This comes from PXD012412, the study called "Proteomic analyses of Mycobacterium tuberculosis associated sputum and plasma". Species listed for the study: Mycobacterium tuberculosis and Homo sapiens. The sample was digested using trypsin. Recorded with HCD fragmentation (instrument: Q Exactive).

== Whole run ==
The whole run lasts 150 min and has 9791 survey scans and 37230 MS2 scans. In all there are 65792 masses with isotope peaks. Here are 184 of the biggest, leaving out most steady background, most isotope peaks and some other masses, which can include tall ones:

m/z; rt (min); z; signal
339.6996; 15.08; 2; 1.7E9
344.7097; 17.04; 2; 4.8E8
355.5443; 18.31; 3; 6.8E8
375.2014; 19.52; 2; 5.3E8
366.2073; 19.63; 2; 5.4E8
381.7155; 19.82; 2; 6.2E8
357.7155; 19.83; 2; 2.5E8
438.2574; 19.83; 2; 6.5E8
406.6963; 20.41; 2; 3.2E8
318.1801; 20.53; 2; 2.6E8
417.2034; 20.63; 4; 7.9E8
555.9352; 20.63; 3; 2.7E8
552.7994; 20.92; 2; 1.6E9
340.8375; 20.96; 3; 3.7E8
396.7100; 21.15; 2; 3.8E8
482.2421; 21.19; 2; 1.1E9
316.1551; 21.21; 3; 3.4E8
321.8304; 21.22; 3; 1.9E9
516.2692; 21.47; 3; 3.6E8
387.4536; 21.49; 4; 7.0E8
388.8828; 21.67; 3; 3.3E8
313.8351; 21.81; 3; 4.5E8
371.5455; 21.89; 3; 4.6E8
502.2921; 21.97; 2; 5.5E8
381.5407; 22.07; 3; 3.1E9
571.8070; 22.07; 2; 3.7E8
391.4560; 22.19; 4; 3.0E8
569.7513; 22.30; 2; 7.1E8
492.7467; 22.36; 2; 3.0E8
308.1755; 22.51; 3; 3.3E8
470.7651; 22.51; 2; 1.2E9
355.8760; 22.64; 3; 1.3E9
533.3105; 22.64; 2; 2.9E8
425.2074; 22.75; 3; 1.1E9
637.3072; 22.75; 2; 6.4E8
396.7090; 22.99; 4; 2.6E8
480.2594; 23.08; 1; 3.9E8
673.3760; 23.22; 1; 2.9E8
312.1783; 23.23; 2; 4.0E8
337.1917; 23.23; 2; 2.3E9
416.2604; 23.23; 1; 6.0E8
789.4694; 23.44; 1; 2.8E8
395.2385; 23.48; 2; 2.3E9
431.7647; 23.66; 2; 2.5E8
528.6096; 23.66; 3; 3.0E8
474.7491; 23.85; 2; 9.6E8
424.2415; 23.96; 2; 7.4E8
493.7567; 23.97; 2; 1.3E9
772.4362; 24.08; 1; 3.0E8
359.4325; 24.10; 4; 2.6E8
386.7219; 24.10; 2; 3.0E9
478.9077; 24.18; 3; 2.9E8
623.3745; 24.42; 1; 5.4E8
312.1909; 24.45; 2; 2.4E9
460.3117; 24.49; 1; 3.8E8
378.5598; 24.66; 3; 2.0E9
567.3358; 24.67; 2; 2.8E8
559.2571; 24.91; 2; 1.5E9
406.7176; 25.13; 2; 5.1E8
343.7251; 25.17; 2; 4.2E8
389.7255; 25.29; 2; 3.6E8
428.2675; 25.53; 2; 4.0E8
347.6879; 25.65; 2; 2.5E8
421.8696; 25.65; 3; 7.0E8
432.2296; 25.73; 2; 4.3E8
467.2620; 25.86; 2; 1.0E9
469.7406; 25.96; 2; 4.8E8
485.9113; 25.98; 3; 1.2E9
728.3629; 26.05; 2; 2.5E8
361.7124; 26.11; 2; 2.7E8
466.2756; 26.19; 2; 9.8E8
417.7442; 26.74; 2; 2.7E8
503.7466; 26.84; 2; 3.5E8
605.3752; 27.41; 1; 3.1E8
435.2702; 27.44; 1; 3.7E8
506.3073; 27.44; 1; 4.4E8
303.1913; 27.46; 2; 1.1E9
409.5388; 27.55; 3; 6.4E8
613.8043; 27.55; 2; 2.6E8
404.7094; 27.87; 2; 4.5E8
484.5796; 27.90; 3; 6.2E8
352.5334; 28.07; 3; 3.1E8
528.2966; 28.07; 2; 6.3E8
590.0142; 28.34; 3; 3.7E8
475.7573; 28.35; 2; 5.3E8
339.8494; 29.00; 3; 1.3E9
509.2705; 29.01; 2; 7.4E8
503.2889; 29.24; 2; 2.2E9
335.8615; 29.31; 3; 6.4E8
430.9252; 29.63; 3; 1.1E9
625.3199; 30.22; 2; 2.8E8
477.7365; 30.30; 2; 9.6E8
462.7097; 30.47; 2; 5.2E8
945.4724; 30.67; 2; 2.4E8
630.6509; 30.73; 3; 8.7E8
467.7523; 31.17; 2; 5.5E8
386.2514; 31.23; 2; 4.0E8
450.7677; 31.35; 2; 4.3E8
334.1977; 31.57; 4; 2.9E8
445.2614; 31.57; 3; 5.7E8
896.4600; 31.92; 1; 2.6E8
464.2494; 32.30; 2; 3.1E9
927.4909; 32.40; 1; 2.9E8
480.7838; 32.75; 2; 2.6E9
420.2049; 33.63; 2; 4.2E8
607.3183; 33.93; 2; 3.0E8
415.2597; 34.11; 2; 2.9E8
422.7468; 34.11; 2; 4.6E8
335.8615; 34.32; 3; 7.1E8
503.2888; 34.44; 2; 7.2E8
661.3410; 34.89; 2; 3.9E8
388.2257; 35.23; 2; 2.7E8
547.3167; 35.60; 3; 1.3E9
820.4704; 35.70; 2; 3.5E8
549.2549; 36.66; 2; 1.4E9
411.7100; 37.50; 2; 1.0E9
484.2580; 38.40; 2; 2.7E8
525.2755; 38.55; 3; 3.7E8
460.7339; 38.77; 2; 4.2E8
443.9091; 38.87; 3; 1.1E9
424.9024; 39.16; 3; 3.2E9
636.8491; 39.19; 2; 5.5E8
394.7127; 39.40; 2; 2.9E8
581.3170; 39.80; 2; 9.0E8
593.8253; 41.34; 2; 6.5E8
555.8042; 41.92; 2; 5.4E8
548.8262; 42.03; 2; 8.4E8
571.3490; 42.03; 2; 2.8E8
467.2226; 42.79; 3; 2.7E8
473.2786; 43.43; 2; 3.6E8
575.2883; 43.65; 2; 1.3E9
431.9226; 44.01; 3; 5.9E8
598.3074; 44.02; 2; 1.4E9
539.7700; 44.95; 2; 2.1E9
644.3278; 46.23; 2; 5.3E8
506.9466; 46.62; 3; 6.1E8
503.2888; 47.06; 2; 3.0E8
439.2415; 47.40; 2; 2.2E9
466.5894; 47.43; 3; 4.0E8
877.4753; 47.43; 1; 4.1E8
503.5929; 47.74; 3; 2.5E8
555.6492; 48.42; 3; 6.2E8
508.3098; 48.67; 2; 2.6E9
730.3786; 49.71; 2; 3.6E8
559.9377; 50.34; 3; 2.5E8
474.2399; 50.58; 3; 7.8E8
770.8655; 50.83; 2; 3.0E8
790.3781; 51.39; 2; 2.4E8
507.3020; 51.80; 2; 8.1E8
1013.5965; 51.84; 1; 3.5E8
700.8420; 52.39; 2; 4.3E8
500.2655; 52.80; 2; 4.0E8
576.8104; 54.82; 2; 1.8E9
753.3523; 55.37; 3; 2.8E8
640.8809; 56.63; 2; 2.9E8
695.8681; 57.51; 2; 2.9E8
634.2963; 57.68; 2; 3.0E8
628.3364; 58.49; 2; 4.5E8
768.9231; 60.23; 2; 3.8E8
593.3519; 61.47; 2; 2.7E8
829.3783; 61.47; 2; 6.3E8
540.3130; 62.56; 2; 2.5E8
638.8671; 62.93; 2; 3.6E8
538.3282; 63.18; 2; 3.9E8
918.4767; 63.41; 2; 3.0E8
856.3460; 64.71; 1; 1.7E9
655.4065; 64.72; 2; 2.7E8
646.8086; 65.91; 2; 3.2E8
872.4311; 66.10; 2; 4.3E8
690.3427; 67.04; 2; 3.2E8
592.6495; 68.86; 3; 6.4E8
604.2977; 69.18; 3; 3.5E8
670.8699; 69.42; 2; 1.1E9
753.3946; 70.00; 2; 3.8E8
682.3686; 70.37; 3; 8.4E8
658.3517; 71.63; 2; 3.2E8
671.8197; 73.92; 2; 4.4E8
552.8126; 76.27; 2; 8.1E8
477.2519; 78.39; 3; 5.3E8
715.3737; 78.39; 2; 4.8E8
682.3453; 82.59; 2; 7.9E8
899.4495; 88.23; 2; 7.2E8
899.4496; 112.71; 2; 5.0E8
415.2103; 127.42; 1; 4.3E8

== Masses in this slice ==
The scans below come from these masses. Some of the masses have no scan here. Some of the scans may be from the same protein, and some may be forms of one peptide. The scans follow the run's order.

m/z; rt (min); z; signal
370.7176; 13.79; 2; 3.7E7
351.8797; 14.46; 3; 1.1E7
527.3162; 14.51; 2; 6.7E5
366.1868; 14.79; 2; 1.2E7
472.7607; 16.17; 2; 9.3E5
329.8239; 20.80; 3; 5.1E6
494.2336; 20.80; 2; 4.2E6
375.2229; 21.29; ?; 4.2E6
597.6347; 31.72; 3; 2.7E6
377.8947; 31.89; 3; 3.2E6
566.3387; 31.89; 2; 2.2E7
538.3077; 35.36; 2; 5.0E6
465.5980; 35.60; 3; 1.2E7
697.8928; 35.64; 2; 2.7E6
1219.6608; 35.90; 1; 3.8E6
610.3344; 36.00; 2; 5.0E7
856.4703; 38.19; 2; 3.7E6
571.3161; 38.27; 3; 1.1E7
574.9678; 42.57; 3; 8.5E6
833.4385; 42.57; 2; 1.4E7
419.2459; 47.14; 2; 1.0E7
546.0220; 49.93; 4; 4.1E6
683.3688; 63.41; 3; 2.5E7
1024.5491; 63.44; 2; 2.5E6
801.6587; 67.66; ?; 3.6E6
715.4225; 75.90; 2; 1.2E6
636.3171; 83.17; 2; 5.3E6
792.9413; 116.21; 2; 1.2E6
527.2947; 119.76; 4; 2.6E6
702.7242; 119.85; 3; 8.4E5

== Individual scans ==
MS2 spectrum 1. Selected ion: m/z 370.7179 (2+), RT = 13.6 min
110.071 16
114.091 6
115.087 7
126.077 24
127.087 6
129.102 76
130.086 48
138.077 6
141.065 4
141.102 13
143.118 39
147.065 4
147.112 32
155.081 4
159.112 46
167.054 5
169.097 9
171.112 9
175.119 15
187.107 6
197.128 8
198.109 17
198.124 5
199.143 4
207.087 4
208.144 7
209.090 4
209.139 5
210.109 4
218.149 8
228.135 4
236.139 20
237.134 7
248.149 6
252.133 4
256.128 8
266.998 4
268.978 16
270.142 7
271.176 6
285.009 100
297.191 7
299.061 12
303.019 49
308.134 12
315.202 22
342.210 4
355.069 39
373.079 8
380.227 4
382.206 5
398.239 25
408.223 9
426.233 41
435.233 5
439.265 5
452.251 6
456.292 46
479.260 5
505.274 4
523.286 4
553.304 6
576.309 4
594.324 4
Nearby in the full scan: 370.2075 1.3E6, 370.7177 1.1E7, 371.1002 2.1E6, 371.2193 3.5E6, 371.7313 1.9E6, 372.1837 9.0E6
Fragment annotation:
129.10 → y1-18
130.09 → y1-17
426.23 → b4
147.11 → y1
398.24 → a4
315.20 → y3
408.22 → b4-18
171.11 → a2
218.15 → y2
297.19 → y3-18
594.32 → b6
576.31 → b6-18
505.27 → b5-18
523.29 → b5
Putative peptide: TPLNPAK (60%)

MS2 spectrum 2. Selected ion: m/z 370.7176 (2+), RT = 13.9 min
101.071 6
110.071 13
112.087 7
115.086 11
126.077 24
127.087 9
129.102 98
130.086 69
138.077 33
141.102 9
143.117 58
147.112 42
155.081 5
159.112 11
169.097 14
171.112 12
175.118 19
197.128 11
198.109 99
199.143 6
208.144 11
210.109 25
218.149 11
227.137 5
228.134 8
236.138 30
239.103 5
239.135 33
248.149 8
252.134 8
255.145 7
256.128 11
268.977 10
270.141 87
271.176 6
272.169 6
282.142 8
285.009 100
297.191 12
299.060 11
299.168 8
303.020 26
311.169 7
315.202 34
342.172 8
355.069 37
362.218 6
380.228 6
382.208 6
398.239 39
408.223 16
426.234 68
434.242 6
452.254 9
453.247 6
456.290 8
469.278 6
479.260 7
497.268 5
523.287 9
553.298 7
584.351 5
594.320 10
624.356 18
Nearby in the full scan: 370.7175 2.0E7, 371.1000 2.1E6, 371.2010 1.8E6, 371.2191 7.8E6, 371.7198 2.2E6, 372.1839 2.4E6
Fragment annotation:
129.10 → y1-18
130.09 → y1-17
426.23 → b4
147.11 → y1
398.24 → a4
315.20 → y3
408.22 → b4-18
171.11 → a2
297.19 → y3-18
218.15 → y2
594.32 → b6
523.29 → b5
Putative peptide: TPLNPAK (25%) or KEAPPAK (10%)
The evidence is split between these peptides.

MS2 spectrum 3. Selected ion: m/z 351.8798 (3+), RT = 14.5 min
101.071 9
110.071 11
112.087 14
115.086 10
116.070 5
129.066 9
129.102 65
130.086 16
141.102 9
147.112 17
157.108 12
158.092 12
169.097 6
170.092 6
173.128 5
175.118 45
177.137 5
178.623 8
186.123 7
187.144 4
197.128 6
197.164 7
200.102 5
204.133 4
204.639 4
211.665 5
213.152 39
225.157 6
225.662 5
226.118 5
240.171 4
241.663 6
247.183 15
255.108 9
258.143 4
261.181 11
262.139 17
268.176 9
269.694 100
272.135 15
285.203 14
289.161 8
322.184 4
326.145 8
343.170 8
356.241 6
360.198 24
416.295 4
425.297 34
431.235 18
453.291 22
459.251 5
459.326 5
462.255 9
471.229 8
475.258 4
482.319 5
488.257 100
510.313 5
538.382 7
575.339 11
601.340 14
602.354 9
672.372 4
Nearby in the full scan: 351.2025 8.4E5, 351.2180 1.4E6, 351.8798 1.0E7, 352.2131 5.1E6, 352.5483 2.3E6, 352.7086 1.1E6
Fragment annotation:
488.26 → y5
175.12 → y1
425.30 → a4
360.20 → y3
453.29 → b4
431.24 → y4
272.14 → y2-17
112.09 → immonium R-17
285.20 → b2
601.34 → y6
158.09 → y1-17
157.11 → y1-18
268.18 → b2-17
289.16 → y2
343.17 → y3-17
471.23 → y5-17
200.10 → GAA internal
672.37 → y7
Putative peptide: RKPALGAANR (99%)

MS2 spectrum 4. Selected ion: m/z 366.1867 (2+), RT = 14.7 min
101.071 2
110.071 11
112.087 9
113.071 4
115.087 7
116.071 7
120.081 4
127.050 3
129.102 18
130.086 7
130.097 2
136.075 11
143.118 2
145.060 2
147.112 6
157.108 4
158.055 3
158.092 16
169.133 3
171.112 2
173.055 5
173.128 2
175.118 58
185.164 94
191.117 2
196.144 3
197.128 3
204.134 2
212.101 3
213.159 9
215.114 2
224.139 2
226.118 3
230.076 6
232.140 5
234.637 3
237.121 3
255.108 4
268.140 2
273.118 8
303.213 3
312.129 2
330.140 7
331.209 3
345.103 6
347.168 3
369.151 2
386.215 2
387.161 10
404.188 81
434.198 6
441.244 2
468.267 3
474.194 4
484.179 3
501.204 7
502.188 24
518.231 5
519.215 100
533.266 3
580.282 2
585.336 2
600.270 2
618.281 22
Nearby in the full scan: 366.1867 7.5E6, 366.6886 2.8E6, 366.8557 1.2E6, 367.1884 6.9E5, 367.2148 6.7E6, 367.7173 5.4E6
Fragment annotation:
404.19 → y4
175.12 → y1
158.09 → y1-17
387.16 → y4-17
112.09 → immonium R-17
330.14 → y3-17
230.08 → GDG internal
232.14 → y2
157.11 → y1-18
347.17 → y3
215.11 → y2-17
Putative peptide: VVEGDGR (45%) or ISPSDGR (10%)
The evidence is split between these peptides.

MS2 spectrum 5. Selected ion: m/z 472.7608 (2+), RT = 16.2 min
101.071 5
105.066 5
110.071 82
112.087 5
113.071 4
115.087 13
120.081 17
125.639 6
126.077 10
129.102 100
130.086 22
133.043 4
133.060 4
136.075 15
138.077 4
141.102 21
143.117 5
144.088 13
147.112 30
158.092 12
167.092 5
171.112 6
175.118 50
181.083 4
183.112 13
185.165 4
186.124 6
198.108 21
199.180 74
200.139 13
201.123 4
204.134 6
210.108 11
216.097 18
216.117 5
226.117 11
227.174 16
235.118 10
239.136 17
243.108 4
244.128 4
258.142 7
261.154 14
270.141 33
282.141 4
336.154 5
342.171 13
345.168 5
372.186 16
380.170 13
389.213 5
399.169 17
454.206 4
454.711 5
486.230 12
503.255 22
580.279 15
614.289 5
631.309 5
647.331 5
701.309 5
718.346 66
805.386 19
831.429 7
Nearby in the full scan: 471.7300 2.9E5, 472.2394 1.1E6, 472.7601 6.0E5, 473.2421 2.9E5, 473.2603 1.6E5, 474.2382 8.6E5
Fragment annotation:
129.10 → y1-18
199.18 → a2
718.35 → y7
147.11 → y1
130.09 → y1-17
503.26 → y5
372.19 → y4-17
227.17 → b2
261.15 → y3
486.23 → y5-17
831.43 → y8
186.12 → y2-18
204.13 → y2
389.21 → y4
631.31 → y6
614.29 → y6-17
101.07 → immonium Q
243.11 → QGG internal
244.13 → y3-17
Putative peptide: LLSQNQGGK (99%)

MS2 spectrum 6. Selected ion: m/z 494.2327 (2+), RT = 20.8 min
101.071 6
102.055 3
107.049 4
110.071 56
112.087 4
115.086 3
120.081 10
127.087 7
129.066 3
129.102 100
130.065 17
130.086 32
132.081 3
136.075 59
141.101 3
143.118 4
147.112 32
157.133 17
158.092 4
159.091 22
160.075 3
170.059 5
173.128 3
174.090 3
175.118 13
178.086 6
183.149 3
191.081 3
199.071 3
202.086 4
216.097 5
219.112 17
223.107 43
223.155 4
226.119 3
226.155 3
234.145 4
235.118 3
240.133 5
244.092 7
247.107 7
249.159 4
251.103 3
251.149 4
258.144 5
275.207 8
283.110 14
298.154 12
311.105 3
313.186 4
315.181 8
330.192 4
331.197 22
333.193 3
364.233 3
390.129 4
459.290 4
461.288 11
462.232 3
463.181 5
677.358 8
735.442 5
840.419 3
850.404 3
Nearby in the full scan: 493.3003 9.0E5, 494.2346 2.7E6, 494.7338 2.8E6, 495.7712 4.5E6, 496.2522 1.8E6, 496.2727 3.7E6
Fragment annotation:
129.10 → y1-18
136.08 → immonium Y
147.11 → y1
130.09 → y1-17
159.09 → immonium W
283.11 → a2
461.29 → y3
677.36 → y5
275.21 → y2
247.11 → b2-64
463.18 → b4-64
840.42 → y6
462.23 → p-64(2+)
311.11 → b2
Putative peptide: M(+15.99)YTDWKK (98%)

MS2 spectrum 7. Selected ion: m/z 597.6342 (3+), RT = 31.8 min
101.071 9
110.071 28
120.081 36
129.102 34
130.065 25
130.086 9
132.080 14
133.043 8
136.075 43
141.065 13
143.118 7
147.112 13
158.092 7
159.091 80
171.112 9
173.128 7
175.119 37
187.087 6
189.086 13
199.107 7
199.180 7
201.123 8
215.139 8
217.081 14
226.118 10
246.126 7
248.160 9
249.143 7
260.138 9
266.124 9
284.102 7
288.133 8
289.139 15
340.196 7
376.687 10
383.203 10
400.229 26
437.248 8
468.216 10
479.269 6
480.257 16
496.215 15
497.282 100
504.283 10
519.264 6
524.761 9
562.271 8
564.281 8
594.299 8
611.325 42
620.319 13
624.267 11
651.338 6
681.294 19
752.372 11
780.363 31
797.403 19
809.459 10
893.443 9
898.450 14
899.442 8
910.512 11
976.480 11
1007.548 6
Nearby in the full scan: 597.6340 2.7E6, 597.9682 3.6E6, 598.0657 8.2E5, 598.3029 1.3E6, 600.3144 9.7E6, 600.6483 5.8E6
Fragment annotation:
497.28 → y4
159.09 → immonium W
611.33 → y5
175.12 → y1
780.36 → b8
110.07 → immonium H
400.23 → y3
681.29 → b7
797.40 → y6
480.26 → y4-17
496.22 → b5
217.08 → b2
898.45 → y7
189.09 → a2
976.48 → b10-18
624.27 → b6
752.37 → a8
226.12 → PQ internal
468.22 → a5
383.20 → y3-17
260.14 → TW-28 internal
893.44 → b9
266.12 → HQ internal
101.07 → immonium Q
594.30 → y5-17
215.14 → IT internal
288.13 → TW internal
249.14 → y4(2+)
158.09 → y1-17
479.27 → y4-18
Putative peptide: SEAAHQGVITWNPPQR (99%)

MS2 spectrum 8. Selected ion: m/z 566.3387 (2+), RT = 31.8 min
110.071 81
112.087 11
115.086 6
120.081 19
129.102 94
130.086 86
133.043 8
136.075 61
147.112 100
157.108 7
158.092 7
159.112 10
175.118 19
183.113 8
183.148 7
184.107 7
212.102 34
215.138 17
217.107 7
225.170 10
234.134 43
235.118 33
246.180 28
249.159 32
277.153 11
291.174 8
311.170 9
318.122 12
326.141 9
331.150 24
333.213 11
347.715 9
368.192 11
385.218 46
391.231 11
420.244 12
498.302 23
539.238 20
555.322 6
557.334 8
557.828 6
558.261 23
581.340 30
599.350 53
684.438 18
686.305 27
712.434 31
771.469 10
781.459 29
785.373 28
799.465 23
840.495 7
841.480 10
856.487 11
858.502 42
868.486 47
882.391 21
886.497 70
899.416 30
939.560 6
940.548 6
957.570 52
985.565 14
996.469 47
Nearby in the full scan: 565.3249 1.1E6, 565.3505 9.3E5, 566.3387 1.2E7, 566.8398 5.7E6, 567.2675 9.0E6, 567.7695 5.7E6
Fragment annotation:
147.11 → y1
129.10 → y1-18
130.09 → y1-17
886.50 → b8
599.35 → b5
957.57 → a9
868.49 → b8-18
385.22 → b3
858.50 → a8
712.43 → b6
581.34 → b5-18
781.46 → b7-18
246.18 → y2
498.30 → b4
799.47 → b7
684.44 → a6
215.14 → IT internal
985.57 → b9
420.24 → y4
391.23 → b7-18(2+)
112.09 → immonium R-17
368.19 → b3-17
333.21 → y3
771.47 → a7
347.72 → b6-18(2+)
291.17 → b5-18(2+)
557.33 → p-18(2+)
557.83 → p-17(2+)
Putative peptide: RIDITLSSVK (99%)
Likely co-fragmented peptide: HPNVFGFC(+57.02)R [z=2] - y1 175.12, b2 235.12, y4 539.24, y5 686.31, y6 785.37, y7 899.42, y8 996.47

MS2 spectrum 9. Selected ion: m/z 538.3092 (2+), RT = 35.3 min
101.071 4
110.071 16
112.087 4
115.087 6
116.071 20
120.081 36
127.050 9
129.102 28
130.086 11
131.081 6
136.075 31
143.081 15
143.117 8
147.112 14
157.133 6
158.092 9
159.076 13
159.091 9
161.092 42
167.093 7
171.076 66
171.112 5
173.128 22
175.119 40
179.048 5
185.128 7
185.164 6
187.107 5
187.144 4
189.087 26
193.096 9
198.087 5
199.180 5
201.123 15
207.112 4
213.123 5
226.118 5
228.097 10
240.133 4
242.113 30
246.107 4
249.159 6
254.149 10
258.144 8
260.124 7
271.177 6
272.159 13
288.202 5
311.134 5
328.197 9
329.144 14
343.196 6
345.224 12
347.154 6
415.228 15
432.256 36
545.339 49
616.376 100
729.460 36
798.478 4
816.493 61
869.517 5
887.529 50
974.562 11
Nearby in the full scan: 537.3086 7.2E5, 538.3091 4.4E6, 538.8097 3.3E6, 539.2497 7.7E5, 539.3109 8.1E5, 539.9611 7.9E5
Fragment annotation:
616.38 → y6
171.08 → b2-18
816.49 → y8
887.53 → y9
545.34 → y5
161.09 → a2
175.12 → y1
729.46 → y7
432.26 → y4
242.11 → b3-18
189.09 → b2
173.13 → SL-28 internal
201.12 → SL internal
415.23 → y4-17
329.14 → b4-18
159.08 → SA internal
272.16 → ASL internal
345.22 → y3
974.56 → y10
254.15 → ASL-18 internal
228.10 → SAS-18 internal
158.09 → y1-17
328.20 → y3-17
143.12 → GL-28 internal
258.14 → ISG internal
260.12 → b3
185.13 → LA internal
343.20 → ASLA internal
131.08 → SA-28 internal
157.13 → LA-28 internal
347.15 → b4
271.18 → y2-17
869.52 → y9-18
171.11 → GL internal
288.20 → y2
246.11 → SAS internal
112.09 → immonium R-17
798.48 → y8-18
240.13 → ISG-18 internal
Putative peptide: TSASLAISGLR (99%)

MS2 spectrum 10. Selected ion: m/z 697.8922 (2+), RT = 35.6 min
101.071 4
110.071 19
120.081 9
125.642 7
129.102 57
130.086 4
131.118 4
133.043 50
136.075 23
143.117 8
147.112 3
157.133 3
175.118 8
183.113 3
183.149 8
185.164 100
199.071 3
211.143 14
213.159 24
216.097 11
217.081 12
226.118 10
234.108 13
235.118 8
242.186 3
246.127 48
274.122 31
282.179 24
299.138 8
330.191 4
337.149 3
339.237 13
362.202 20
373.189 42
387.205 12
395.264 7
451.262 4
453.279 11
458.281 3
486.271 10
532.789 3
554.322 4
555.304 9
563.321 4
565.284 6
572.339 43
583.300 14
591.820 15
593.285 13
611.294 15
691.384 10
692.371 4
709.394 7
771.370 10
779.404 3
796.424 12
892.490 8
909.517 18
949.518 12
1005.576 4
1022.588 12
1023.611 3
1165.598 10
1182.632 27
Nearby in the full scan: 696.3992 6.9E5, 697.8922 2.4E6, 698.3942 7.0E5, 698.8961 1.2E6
Fragment annotation:
185.16 → a2
133.04 → immonium C(cam)
246.13 → IC(+57.02)-28 internal
572.34 → y5
373.19 → b3
274.12 → IC(+57.02) internal
1182.63 → y10
213.16 → b2
362.20 → y3
110.07 → immonium H
909.52 → y8
591.82 → y10(2+)
583.30 → y10-17(2+)
211.14 → PI internal
234.11 → y2
339.24 → PIK internal
796.42 → y7
217.08 → y2-17
1022.59 → y9
387.21 → IC(+57.02)I internal
216.10 → y2-18
453.28 → PIKN internal
1165.60 → y10-17
691.38 → y6-18
486.27 → b4
555.30 → y5-17
183.15 → PI-28 internal
892.49 → y8-17
235.12 → HP internal
709.39 → y6
554.32 → y5-18
451.26 → ILSH internal
1005.58 → y9-17
692.37 → y6-17
242.19 → IK internal
458.28 → a4
779.40 → y7-17
Putative peptide: VIC(+57.02)ILSHPIKNT (99%)

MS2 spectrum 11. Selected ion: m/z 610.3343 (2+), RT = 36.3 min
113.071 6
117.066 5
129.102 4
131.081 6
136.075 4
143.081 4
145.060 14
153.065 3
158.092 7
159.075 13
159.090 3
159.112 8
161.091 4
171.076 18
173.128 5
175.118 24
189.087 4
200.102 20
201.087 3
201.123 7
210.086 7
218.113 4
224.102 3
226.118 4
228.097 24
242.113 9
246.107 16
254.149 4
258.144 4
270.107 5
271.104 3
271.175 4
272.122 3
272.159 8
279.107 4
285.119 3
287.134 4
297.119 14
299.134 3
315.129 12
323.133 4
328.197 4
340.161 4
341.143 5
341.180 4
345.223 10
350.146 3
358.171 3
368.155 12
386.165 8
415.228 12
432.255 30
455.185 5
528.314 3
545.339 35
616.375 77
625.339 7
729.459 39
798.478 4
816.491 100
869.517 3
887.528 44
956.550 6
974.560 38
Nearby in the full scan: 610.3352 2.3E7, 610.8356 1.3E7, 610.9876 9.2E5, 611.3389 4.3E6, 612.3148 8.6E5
Against scan 9, the neutral mass is about 144.05 Da heavier. Shared peaks include scan 9's y3, y4, y5, y6, y7, y8, y9 and y10.
Fragment annotation:
816.49 → y8
616.38 → y6
887.53 → y9
729.46 → y7
974.56 → y10
545.34 → y5
432.26 → y4
175.12 → y1
228.10 → b3-18
171.08 → TS-18 internal
246.11 → b3
145.06 → b2
159.08 → GT internal
315.13 → b4-18
415.23 → y4-17
345.22 → y3
272.16 → ASL internal
386.17 → b5-18
158.09 → y1-17
201.12 → SL internal
131.08 → GT-28 internal
956.55 → y10-18
173.13 → SL-28 internal
117.07 → a2
328.20 → y3-17
218.11 → a3
798.48 → y8-18
254.15 → ASL-18 internal
258.14 → ISG internal
271.18 → y2-17
189.09 → TS internal
161.09 → TS-28 internal
869.52 → y9-18
528.31 → y5-17
Putative peptide: SGTSASLAISGLR (99%)

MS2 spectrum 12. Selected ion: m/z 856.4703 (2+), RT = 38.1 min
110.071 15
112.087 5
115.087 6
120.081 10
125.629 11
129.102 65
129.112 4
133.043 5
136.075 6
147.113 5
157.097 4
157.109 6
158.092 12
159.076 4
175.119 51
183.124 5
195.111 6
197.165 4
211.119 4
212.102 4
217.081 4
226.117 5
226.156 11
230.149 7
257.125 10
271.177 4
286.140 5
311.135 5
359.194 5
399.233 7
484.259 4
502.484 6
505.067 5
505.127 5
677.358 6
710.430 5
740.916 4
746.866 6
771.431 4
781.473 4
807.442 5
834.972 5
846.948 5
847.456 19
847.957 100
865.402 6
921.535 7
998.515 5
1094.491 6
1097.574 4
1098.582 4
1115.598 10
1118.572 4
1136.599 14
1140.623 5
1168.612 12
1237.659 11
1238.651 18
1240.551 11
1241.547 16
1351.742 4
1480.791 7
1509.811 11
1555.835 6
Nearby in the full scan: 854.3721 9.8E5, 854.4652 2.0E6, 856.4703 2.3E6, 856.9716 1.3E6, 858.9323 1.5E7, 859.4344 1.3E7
Fragment annotation:
847.96 → p-17(2+)
129.10 → GV-28 internal
175.12 → y1
847.46 → p-18(2+)
1168.61 → b12
158.09 → y1-17
257.13 → AQG internal
1115.60 → y11
399.23 → y4-17
1555.84 → y16
157.11 → y1-18
677.36 → b14(2+)
112.09 → immonium R-17
710.43 → b7
133.04 → immonium C(cam)
998.52 → b10
1140.62 → a12
1098.58 → y11-17
211.12 → b2-17
1097.57 → b11
157.10 → GV internal
129.11 → a1
271.18 → y2-17
484.26 → b5
781.47 → b8
Putative peptide: RAAQGLLAC(+57.02)GVAQGALR (99%)

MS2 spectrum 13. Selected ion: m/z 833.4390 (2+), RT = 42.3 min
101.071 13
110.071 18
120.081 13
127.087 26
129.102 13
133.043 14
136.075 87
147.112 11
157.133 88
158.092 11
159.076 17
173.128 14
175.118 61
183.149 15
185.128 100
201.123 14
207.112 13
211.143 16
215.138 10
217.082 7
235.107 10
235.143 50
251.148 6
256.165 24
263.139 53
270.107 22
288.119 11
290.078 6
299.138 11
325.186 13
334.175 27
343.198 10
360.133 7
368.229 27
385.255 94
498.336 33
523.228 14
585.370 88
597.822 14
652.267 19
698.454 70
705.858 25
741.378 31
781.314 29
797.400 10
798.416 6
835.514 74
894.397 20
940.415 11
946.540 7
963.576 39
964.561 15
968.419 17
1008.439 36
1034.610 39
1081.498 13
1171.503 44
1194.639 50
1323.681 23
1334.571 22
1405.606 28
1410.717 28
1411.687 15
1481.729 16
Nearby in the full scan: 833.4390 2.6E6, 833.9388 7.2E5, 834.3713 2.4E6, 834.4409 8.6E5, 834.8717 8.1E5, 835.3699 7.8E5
Fragment annotation:
185.13 → b2
385.26 → y3
585.37 → y5
157.13 → a2
835.51 → y7
698.45 → y6
175.12 → y1
1194.64 → y10
963.58 → y8
1034.61 → y9
498.34 → y4
741.38 → y13(2+)
1410.72 → y12
368.23 → y3-17
705.86 → y12(2+)
256.17 → b3
1323.68 → y11
270.11 → ASE-18 internal
110.07 → immonium H
159.08 → AS internal
968.42 → b9
211.14 → LP internal
183.15 → LP-28 internal
133.04 → immonium C(cam)
597.82 → y10(2+)
201.12 → LS internal
173.13 → LS-28 internal
101.07 → immonium Q
1081.50 → b10
325.19 → b4-18
288.12 → ASE internal
158.09 → y1-17
343.20 → b4
217.08 → SE internal
946.54 → y8-17
360.13 → C(+57.02)AQ internal
290.08 → EC(+57.02) internal
251.15 → HL internal
Putative peptide: ALASEC(+57.02)AQHLSLPLR (99%)
Likely co-fragmented peptide: VYAYYNLEESC(+57.02)TR [z=2] - b2 263.14, b3 334.18, y4 523.23, y5 652.27, y6 781.31, y7 894.40, y8 1008.44, y9 1171.50, y10 1334.57, y11 1405.61

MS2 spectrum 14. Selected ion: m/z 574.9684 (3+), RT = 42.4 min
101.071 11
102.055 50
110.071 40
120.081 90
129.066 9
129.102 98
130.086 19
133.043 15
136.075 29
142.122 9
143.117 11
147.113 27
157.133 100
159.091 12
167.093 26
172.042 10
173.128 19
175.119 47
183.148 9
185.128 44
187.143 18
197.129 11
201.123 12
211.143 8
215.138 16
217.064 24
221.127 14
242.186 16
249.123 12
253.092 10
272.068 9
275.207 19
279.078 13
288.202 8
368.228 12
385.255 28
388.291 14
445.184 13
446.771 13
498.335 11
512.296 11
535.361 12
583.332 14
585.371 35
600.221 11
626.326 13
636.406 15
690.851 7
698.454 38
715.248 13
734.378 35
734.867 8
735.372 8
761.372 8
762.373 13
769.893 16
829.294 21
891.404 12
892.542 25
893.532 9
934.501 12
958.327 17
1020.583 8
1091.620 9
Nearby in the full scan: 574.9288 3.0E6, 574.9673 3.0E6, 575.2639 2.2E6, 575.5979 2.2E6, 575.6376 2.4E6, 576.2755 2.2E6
Relative to scan 13, the neutral mass is about 57.02 Da heavier. Recurring here: that scan's b2, y1, y3, y4, y5 and y6. Moved by the same mass, divided by the ion's charge: scan 13's y7 to 892.54, y8 to 1020.58, y9 to 1091.62, y10(2+) to 626.33, y12(2+) to 734.38.
Fragment annotation:
157.13 → a2
102.06 → immonium E
175.12 → y1
185.13 → b2
110.07 → immonium H
698.45 → y6
585.37 → y5
734.38 → y12(2+)
385.26 → y3
892.54 → y7
769.89 → y13(2+)
133.04 → immonium C(cam)
626.33 → y10(2+)
446.77 → y7(2+)
368.23 → y3-17
498.34 → y4
101.07 → immonium Q
1091.62 → y9
1020.58 → y8
761.37 → y13-17(2+)
288.20 → y2
690.85 → y11(2+)
Putative peptide: ALASEC(+57.02)AQH(+57.02)LSLPLR (90%)

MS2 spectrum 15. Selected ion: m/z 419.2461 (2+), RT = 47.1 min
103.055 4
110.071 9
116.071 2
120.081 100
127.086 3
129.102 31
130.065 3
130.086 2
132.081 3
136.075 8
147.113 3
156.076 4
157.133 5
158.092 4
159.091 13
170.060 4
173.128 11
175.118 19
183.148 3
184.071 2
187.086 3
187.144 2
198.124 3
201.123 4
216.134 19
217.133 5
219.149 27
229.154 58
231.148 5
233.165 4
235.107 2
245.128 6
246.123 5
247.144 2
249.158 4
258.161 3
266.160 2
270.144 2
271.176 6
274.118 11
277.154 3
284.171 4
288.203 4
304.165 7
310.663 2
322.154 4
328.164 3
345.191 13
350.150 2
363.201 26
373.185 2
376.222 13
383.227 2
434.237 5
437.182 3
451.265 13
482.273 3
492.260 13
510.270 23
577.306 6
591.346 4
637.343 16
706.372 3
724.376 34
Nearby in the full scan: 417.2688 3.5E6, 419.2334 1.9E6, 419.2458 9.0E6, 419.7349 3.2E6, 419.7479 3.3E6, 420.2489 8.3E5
Fragment annotation:
120.08 → immonium F
229.15 → y2
219.15 → a2
363.20 → FSK internal
510.27 → FSKF internal
376.22 → y3
345.19 → b6-17(2+)
591.35 → y5
247.14 → b2
Putative peptide: VFSKFPI (30%)

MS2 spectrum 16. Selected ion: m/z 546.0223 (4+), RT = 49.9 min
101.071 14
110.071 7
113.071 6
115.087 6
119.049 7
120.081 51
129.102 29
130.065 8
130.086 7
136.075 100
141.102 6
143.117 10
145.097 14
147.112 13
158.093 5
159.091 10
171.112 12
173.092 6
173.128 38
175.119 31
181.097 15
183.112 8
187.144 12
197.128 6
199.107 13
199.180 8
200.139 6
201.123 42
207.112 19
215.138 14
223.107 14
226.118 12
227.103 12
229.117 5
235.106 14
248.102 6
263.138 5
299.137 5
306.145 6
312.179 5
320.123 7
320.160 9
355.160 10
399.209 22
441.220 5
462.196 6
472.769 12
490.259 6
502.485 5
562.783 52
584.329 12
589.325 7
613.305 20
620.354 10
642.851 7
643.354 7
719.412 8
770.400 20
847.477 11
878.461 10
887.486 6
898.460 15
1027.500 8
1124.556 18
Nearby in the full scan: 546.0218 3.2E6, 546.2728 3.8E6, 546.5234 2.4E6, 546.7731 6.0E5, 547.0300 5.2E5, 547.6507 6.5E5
Fragment annotation:
136.08 → immonium Y
562.78 → y8(2+)
201.12 → LS internal
173.13 → LS-28 internal
175.12 → y1
399.21 → y3
613.31 → y9(2+)
770.40 → y5
207.11 → a2
1124.56 → y8
898.46 → y6
181.10 → TP-18 internal
215.14 → LT internal
101.07 → immonium Q
235.11 → b2
199.11 → TP internal
584.33 → y4
171.11 → TP-28 internal
227.10 → PE internal
187.14 → LT-28 internal
159.09 → immonium W
355.16 → PEQ internal
183.11 → LS-18 internal
1027.50 → y7
110.07 → immonium H
197.13 → LT-18 internal
462.20 → b5-18
306.15 → b3
312.18 → y2
441.22 → y6-17(2+)
158.09 → y1-17
Putative peptide: YAASSYLSLTPEQWK(+57.02)SHR (90%)

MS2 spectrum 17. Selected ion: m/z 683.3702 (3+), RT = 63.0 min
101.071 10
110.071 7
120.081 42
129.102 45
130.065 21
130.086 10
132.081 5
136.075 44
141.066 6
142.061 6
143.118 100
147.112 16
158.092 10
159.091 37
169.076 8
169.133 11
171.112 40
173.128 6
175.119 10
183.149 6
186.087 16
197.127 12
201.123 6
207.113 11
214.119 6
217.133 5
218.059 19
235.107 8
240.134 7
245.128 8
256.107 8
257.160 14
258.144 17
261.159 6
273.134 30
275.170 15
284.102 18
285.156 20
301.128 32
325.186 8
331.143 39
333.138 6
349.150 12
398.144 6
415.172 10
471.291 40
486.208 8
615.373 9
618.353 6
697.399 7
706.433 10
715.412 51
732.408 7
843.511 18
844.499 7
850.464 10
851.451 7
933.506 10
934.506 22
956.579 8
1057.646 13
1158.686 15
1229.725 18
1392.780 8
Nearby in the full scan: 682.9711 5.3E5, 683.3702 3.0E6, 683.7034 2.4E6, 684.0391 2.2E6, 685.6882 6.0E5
Fragment annotation:
143.12 → a2
715.41 → y6
129.10 → y1-18
136.08 → immonium Y
120.08 → immonium F
171.11 → b2
471.29 → y4
159.09 → immonium W
301.13 → NW internal
273.13 → NW-28 internal
285.16 → b3
843.51 → y7
1229.73 → y11
258.14 → y2-17
186.09 → NA internal
147.11 → y1
1158.69 → y10
275.17 → y2
257.16 → a3
1057.65 → y9
349.15 → NAY internal
197.13 → PV internal
169.13 → PV-28 internal
207.11 → AY-28 internal
130.09 → y1-17
101.07 → immonium Q
415.17 → NWN internal
158.09 → NA-28 internal
615.37 → y11(2+)
235.11 → AY internal
325.19 → PVQ internal
486.21 → NWNA internal
245.13 → PF internal
956.58 → y8
1392.78 → y12
732.41 → y13(2+)
214.12 → VN internal
618.35 → y5
217.13 → PF-28 internal
Putative peptide: AVNWNAYATTIKPFPVQK (99%)

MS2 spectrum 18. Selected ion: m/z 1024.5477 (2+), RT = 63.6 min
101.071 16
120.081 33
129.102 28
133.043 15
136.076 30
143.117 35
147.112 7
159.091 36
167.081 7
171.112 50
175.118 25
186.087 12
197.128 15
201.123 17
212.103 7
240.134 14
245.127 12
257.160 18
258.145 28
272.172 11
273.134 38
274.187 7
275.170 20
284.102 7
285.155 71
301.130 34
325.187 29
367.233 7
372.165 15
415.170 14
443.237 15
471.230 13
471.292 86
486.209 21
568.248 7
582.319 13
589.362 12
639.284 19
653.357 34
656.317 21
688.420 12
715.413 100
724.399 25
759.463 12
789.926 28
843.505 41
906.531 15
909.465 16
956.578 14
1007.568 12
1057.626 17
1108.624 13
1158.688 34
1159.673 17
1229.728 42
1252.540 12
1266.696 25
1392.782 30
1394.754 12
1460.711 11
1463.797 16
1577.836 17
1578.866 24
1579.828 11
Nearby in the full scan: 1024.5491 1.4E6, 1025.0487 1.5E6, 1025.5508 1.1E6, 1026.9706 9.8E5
The same neutral mass as scan 17, at another charge. The peaks in common include that scan's y4, y6, y7, y8, y9, y10, y11 and y12.
Fragment annotation:
715.41 → y6
471.29 → y4
285.16 → b3
171.11 → b2
1229.73 → y11
843.51 → y7
273.13 → NW-28 internal
159.09 → immonium W
143.12 → a2
1158.69 → y10
301.13 → NW internal
120.08 → immonium F
136.08 → immonium Y
1392.78 → y12
325.19 → PVQ internal
129.10 → y1-18
258.15 → y2-17
486.21 → NWNA internal
656.32 → b6
275.17 → y2
639.28 → b6-17
257.16 → a3
1057.63 → y9
101.07 → immonium Q
443.24 → a4
372.17 → WNA internal
197.13 → PV internal
956.58 → y8
415.17 → NWN internal
471.23 → b4
186.09 → NA internal
245.13 → PF internal
568.25 → b5-17
147.11 → y1
Putative peptide: AVNWNAYATTIKPFPVQK (99%)

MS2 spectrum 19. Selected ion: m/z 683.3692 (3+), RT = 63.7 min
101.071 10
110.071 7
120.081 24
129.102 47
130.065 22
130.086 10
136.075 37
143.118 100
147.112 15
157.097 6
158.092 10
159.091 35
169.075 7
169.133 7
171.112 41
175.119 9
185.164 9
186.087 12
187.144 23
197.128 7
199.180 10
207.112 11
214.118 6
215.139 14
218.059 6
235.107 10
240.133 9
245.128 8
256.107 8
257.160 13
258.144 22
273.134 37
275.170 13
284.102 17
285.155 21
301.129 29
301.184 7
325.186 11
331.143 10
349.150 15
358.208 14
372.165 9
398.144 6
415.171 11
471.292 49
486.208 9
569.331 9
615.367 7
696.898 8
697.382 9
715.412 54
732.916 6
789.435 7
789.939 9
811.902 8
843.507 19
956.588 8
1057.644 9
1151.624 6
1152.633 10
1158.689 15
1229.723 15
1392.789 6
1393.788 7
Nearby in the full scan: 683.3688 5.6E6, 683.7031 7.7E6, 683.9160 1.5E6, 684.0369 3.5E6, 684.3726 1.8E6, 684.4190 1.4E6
Same precursor as scan 17. Recurring here: scan 17's y6, y7, y8, y9, y10, y11, y11(2+) and y12.
Fragment annotation:
143.12 → a2
715.41 → y6
471.29 → y4
129.10 → y1-18
171.11 → b2
136.08 → immonium Y
273.13 → NW-28 internal
159.09 → immonium W
301.13 → NW internal
120.08 → immonium F
187.14 → TI-28 internal
258.14 → y2-17
285.16 → b3
843.51 → y7
147.11 → y1
1229.72 → y11
349.15 → NAY internal
1158.69 → y10
215.14 → TI internal
358.21 → y6(2+)
257.16 → a3
275.17 → y2
186.09 → NA internal
325.19 → PVQ internal
207.11 → AY-28 internal
415.17 → NWN internal
130.09 → y1-17
158.09 → NA-28 internal
101.07 → immonium Q
235.11 → AY internal
1057.64 → y9
486.21 → NWNA internal
372.17 → WNA internal
789.94 → y14(2+) iso1
956.59 → y8
696.90 → y12(2+)
245.13 → PF internal
789.44 → y14(2+)
1393.79 → y12 iso1
615.37 → y11(2+)
197.13 → PV internal
169.13 → PV-28 internal
1392.79 → y12
214.12 → VN internal
Putative peptide: AVNWNAYATTIKPFPVQK (99%)

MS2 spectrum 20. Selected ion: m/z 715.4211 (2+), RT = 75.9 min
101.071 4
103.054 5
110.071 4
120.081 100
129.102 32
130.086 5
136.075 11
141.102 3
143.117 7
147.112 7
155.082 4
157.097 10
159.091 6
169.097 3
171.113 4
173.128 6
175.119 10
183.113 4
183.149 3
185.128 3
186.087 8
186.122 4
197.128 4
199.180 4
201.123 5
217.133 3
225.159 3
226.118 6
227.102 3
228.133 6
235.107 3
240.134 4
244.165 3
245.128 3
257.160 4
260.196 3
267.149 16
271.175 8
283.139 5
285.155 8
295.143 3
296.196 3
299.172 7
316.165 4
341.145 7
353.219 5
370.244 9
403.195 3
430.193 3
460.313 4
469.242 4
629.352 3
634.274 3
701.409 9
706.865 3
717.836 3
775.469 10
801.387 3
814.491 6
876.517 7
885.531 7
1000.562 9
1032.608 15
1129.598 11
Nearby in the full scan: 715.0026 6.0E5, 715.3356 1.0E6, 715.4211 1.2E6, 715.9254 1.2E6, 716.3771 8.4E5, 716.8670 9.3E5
Fragment annotation:
120.08 → immonium F
129.10 → a2
1032.61 → y10
775.47 → y7
157.10 → b2
186.09 → GAG internal
285.16 → b4
876.52 → y8
299.17 → GAGI internal
147.11 → y1
143.12 → GI-28 internal
228.13 → b3
173.13 → VT-28 internal
130.09 → y1-17
201.12 → VT internal
171.11 → GI internal
316.17 → PFA internal
460.31 → y4
183.11 → VT-18 internal
257.16 → a4
245.13 → PF internal
217.13 → PF-28 internal
403.20 → PFAS internal
260.20 → y2
Putative peptide: VGAGIGVTPFASILK (99%)

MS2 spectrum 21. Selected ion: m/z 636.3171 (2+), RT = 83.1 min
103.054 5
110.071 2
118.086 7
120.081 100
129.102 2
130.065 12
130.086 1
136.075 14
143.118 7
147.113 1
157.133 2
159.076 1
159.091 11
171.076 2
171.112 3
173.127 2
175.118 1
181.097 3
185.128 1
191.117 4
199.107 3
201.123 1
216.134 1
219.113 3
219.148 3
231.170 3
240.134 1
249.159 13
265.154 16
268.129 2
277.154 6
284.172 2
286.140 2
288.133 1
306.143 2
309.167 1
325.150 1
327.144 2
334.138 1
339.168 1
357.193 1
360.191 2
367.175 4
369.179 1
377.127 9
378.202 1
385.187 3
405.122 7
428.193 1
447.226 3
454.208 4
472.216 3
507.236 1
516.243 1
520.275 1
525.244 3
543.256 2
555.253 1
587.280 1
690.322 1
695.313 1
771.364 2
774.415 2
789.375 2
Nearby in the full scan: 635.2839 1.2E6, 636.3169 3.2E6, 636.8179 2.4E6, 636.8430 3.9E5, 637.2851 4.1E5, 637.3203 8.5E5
Fragment annotation:
120.08 → immonium F
265.15 → y2
136.08 → immonium Y
249.16 → a2
159.09 → immonium W
118.09 → y1
277.15 → b2
191.12 → AF-28 internal
367.18 → PTW-18 internal
199.11 → PT internal
472.22 → SPTW internal
181.10 → PT-18 internal
171.11 → PT-28 internal
219.11 → AF internal
447.23 → b4-18
385.19 → PTW internal
543.26 → PTWSA internal
268.13 → TSP-18 internal
360.19 → b3-18
306.14 → SAF internal
286.14 → TSP internal
159.08 → SA internal
378.20 → b3
690.32 → PTWSAF internal
288.13 → TW internal
Putative peptide: IYTSPTWSAFV (25%)

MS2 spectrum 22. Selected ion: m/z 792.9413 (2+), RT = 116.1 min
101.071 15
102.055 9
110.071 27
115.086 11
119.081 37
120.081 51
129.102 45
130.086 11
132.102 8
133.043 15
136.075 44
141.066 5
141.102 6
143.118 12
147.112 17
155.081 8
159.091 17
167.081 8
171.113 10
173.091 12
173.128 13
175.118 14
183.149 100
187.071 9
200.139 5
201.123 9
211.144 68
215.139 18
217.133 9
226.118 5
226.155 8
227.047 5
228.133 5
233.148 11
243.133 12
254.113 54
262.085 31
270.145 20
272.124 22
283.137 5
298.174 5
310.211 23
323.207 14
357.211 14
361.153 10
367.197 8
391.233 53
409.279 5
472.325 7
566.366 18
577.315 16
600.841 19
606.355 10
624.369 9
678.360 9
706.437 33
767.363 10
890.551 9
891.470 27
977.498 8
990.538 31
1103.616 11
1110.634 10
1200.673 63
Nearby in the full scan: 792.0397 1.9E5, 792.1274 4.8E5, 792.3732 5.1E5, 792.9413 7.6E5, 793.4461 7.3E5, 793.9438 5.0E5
Fragment annotation:
1200.67 → y11
129.10 → y1-18
270.15 → b3-18
600.84 → y11(2+)
147.11 → y1
1103.62 → y10
130.09 → y1-17
367.20 → b4-18
Putative peptide: SVTPPPRSAILTSMK (55%)

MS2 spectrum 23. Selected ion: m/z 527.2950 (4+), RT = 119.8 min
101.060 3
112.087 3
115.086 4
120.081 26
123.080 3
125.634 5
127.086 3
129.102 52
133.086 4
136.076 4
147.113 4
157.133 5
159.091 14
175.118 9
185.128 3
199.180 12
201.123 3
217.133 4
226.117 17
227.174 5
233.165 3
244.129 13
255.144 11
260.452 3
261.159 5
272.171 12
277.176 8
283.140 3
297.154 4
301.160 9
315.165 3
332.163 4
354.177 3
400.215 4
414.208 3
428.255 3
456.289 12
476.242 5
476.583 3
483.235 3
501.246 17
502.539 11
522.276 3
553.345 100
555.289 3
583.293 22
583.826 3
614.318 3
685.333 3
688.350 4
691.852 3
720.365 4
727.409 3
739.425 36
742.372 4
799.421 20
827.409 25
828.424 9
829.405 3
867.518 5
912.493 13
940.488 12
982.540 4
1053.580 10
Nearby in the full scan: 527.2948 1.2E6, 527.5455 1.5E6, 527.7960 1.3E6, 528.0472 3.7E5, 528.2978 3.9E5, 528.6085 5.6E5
Fragment annotation:
553.35 → y5
739.43 → y6
120.08 → immonium F
827.41 → b8
583.29 → b6
799.42 → a8
226.12 → PQ internal
501.25 → ADKW internal
159.09 → immonium W
244.13 → DK internal
272.17 → y2
940.49 → b9
456.29 → y4
199.18 → LI-28 internal
255.14 → y2-17
1053.58 → b10
175.12 → y1
301.16 → b3
277.18 → y5(2+)
261.16 → FL internal
227.17 → LI internal
867.52 → y7
157.13 → IA-28 internal
332.16 → b7-17(2+)
982.54 → y8
112.09 → immonium R-17
315.17 → ADK internal
583.83 → y10(2+)
233.17 → FL-28 internal
283.14 → PQG internal
414.21 → b8(2+)
185.13 → IA internal
Putative peptide: GSRPQGPFLIADKWPALPR (99%)

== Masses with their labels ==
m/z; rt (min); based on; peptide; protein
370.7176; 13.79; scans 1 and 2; TPLNPAK (uncertain); SMG1, if the peptide is right
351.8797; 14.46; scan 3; RKPALGAANR; LPO
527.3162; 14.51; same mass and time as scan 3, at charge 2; RKPALGAANR; LPO
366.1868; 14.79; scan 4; VVEGDGR (only a guess); -
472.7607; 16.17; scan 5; LLSQNQGGK; GSTP1
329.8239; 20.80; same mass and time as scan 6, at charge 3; M(+15.99)YTDWKK; ORM2
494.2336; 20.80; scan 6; M(+15.99)YTDWKK; ORM2
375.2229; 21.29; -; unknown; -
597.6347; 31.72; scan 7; SEAAHQGVITWNPPQR; PTPRC
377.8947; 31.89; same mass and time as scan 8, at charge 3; RIDITLSSVK; LGALS3BP
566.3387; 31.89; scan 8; RIDITLSSVK; LGALS3BP
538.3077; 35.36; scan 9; TSASLAISGLR; IGLV1-47
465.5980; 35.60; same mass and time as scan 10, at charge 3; VIC(+57.02)ILSHPIKNT; GDI2
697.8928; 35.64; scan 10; VIC(+57.02)ILSHPIKNT; GDI2
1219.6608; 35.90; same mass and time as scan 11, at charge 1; SGTSASLAISGLR; IGLV1-47
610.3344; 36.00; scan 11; SGTSASLAISGLR; IGLV1-47
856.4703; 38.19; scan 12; RAAQGLLAC(+57.02)GVAQGALR; PGLYRP1
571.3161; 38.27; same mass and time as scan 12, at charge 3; RAAQGLLAC(+57.02)GVAQGALR; PGLYRP1
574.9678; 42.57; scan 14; ALASEC(+57.02)AQH(+57.02)LSLPLR; PGLYRP1
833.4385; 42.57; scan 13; ALASEC(+57.02)AQHLSLPLR; PGLYRP1
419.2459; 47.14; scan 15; VFSKFPI (only a guess); PTPRC, if the peptide is right
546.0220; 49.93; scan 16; YAASSYLSLTPEQWK(+57.02)SHR; Immunoglobulin lambda-1 light chain (P0DOX8) (or a close relative)
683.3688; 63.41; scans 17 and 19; AVNWNAYATTIKPFPVQK; VNN2
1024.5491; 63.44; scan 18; AVNWNAYATTIKPFPVQK; VNN2
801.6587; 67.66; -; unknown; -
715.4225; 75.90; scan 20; VGAGIGVTPFASILK; CYBB (or a close relative)
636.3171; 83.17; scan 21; IYTSPTWSAFV (only a guess); LGALS3BP, if the peptide is right
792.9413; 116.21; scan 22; SVTPPPRSAILTSMK (uncertain); SMG1, if the peptide is right
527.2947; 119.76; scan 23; GSRPQGPFLIADKWPALPR; MMP9
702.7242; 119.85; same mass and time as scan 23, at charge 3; GSRPQGPFLIADKWPALPR; MMP9

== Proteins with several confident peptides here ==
- Scans 9 and 11: 2 peptides of Immunoglobulin lambda variable 1-47 (IGLV1-47, P01700). These scans cover residues 87-99 of its 117 residues.
- Scans 12, 13 and 14: 2 peptides of Peptidoglycan recognition protein 1 (PGLYRP1, O75594). These scans cover residues 41-55 and 146-162 of its 196 residues.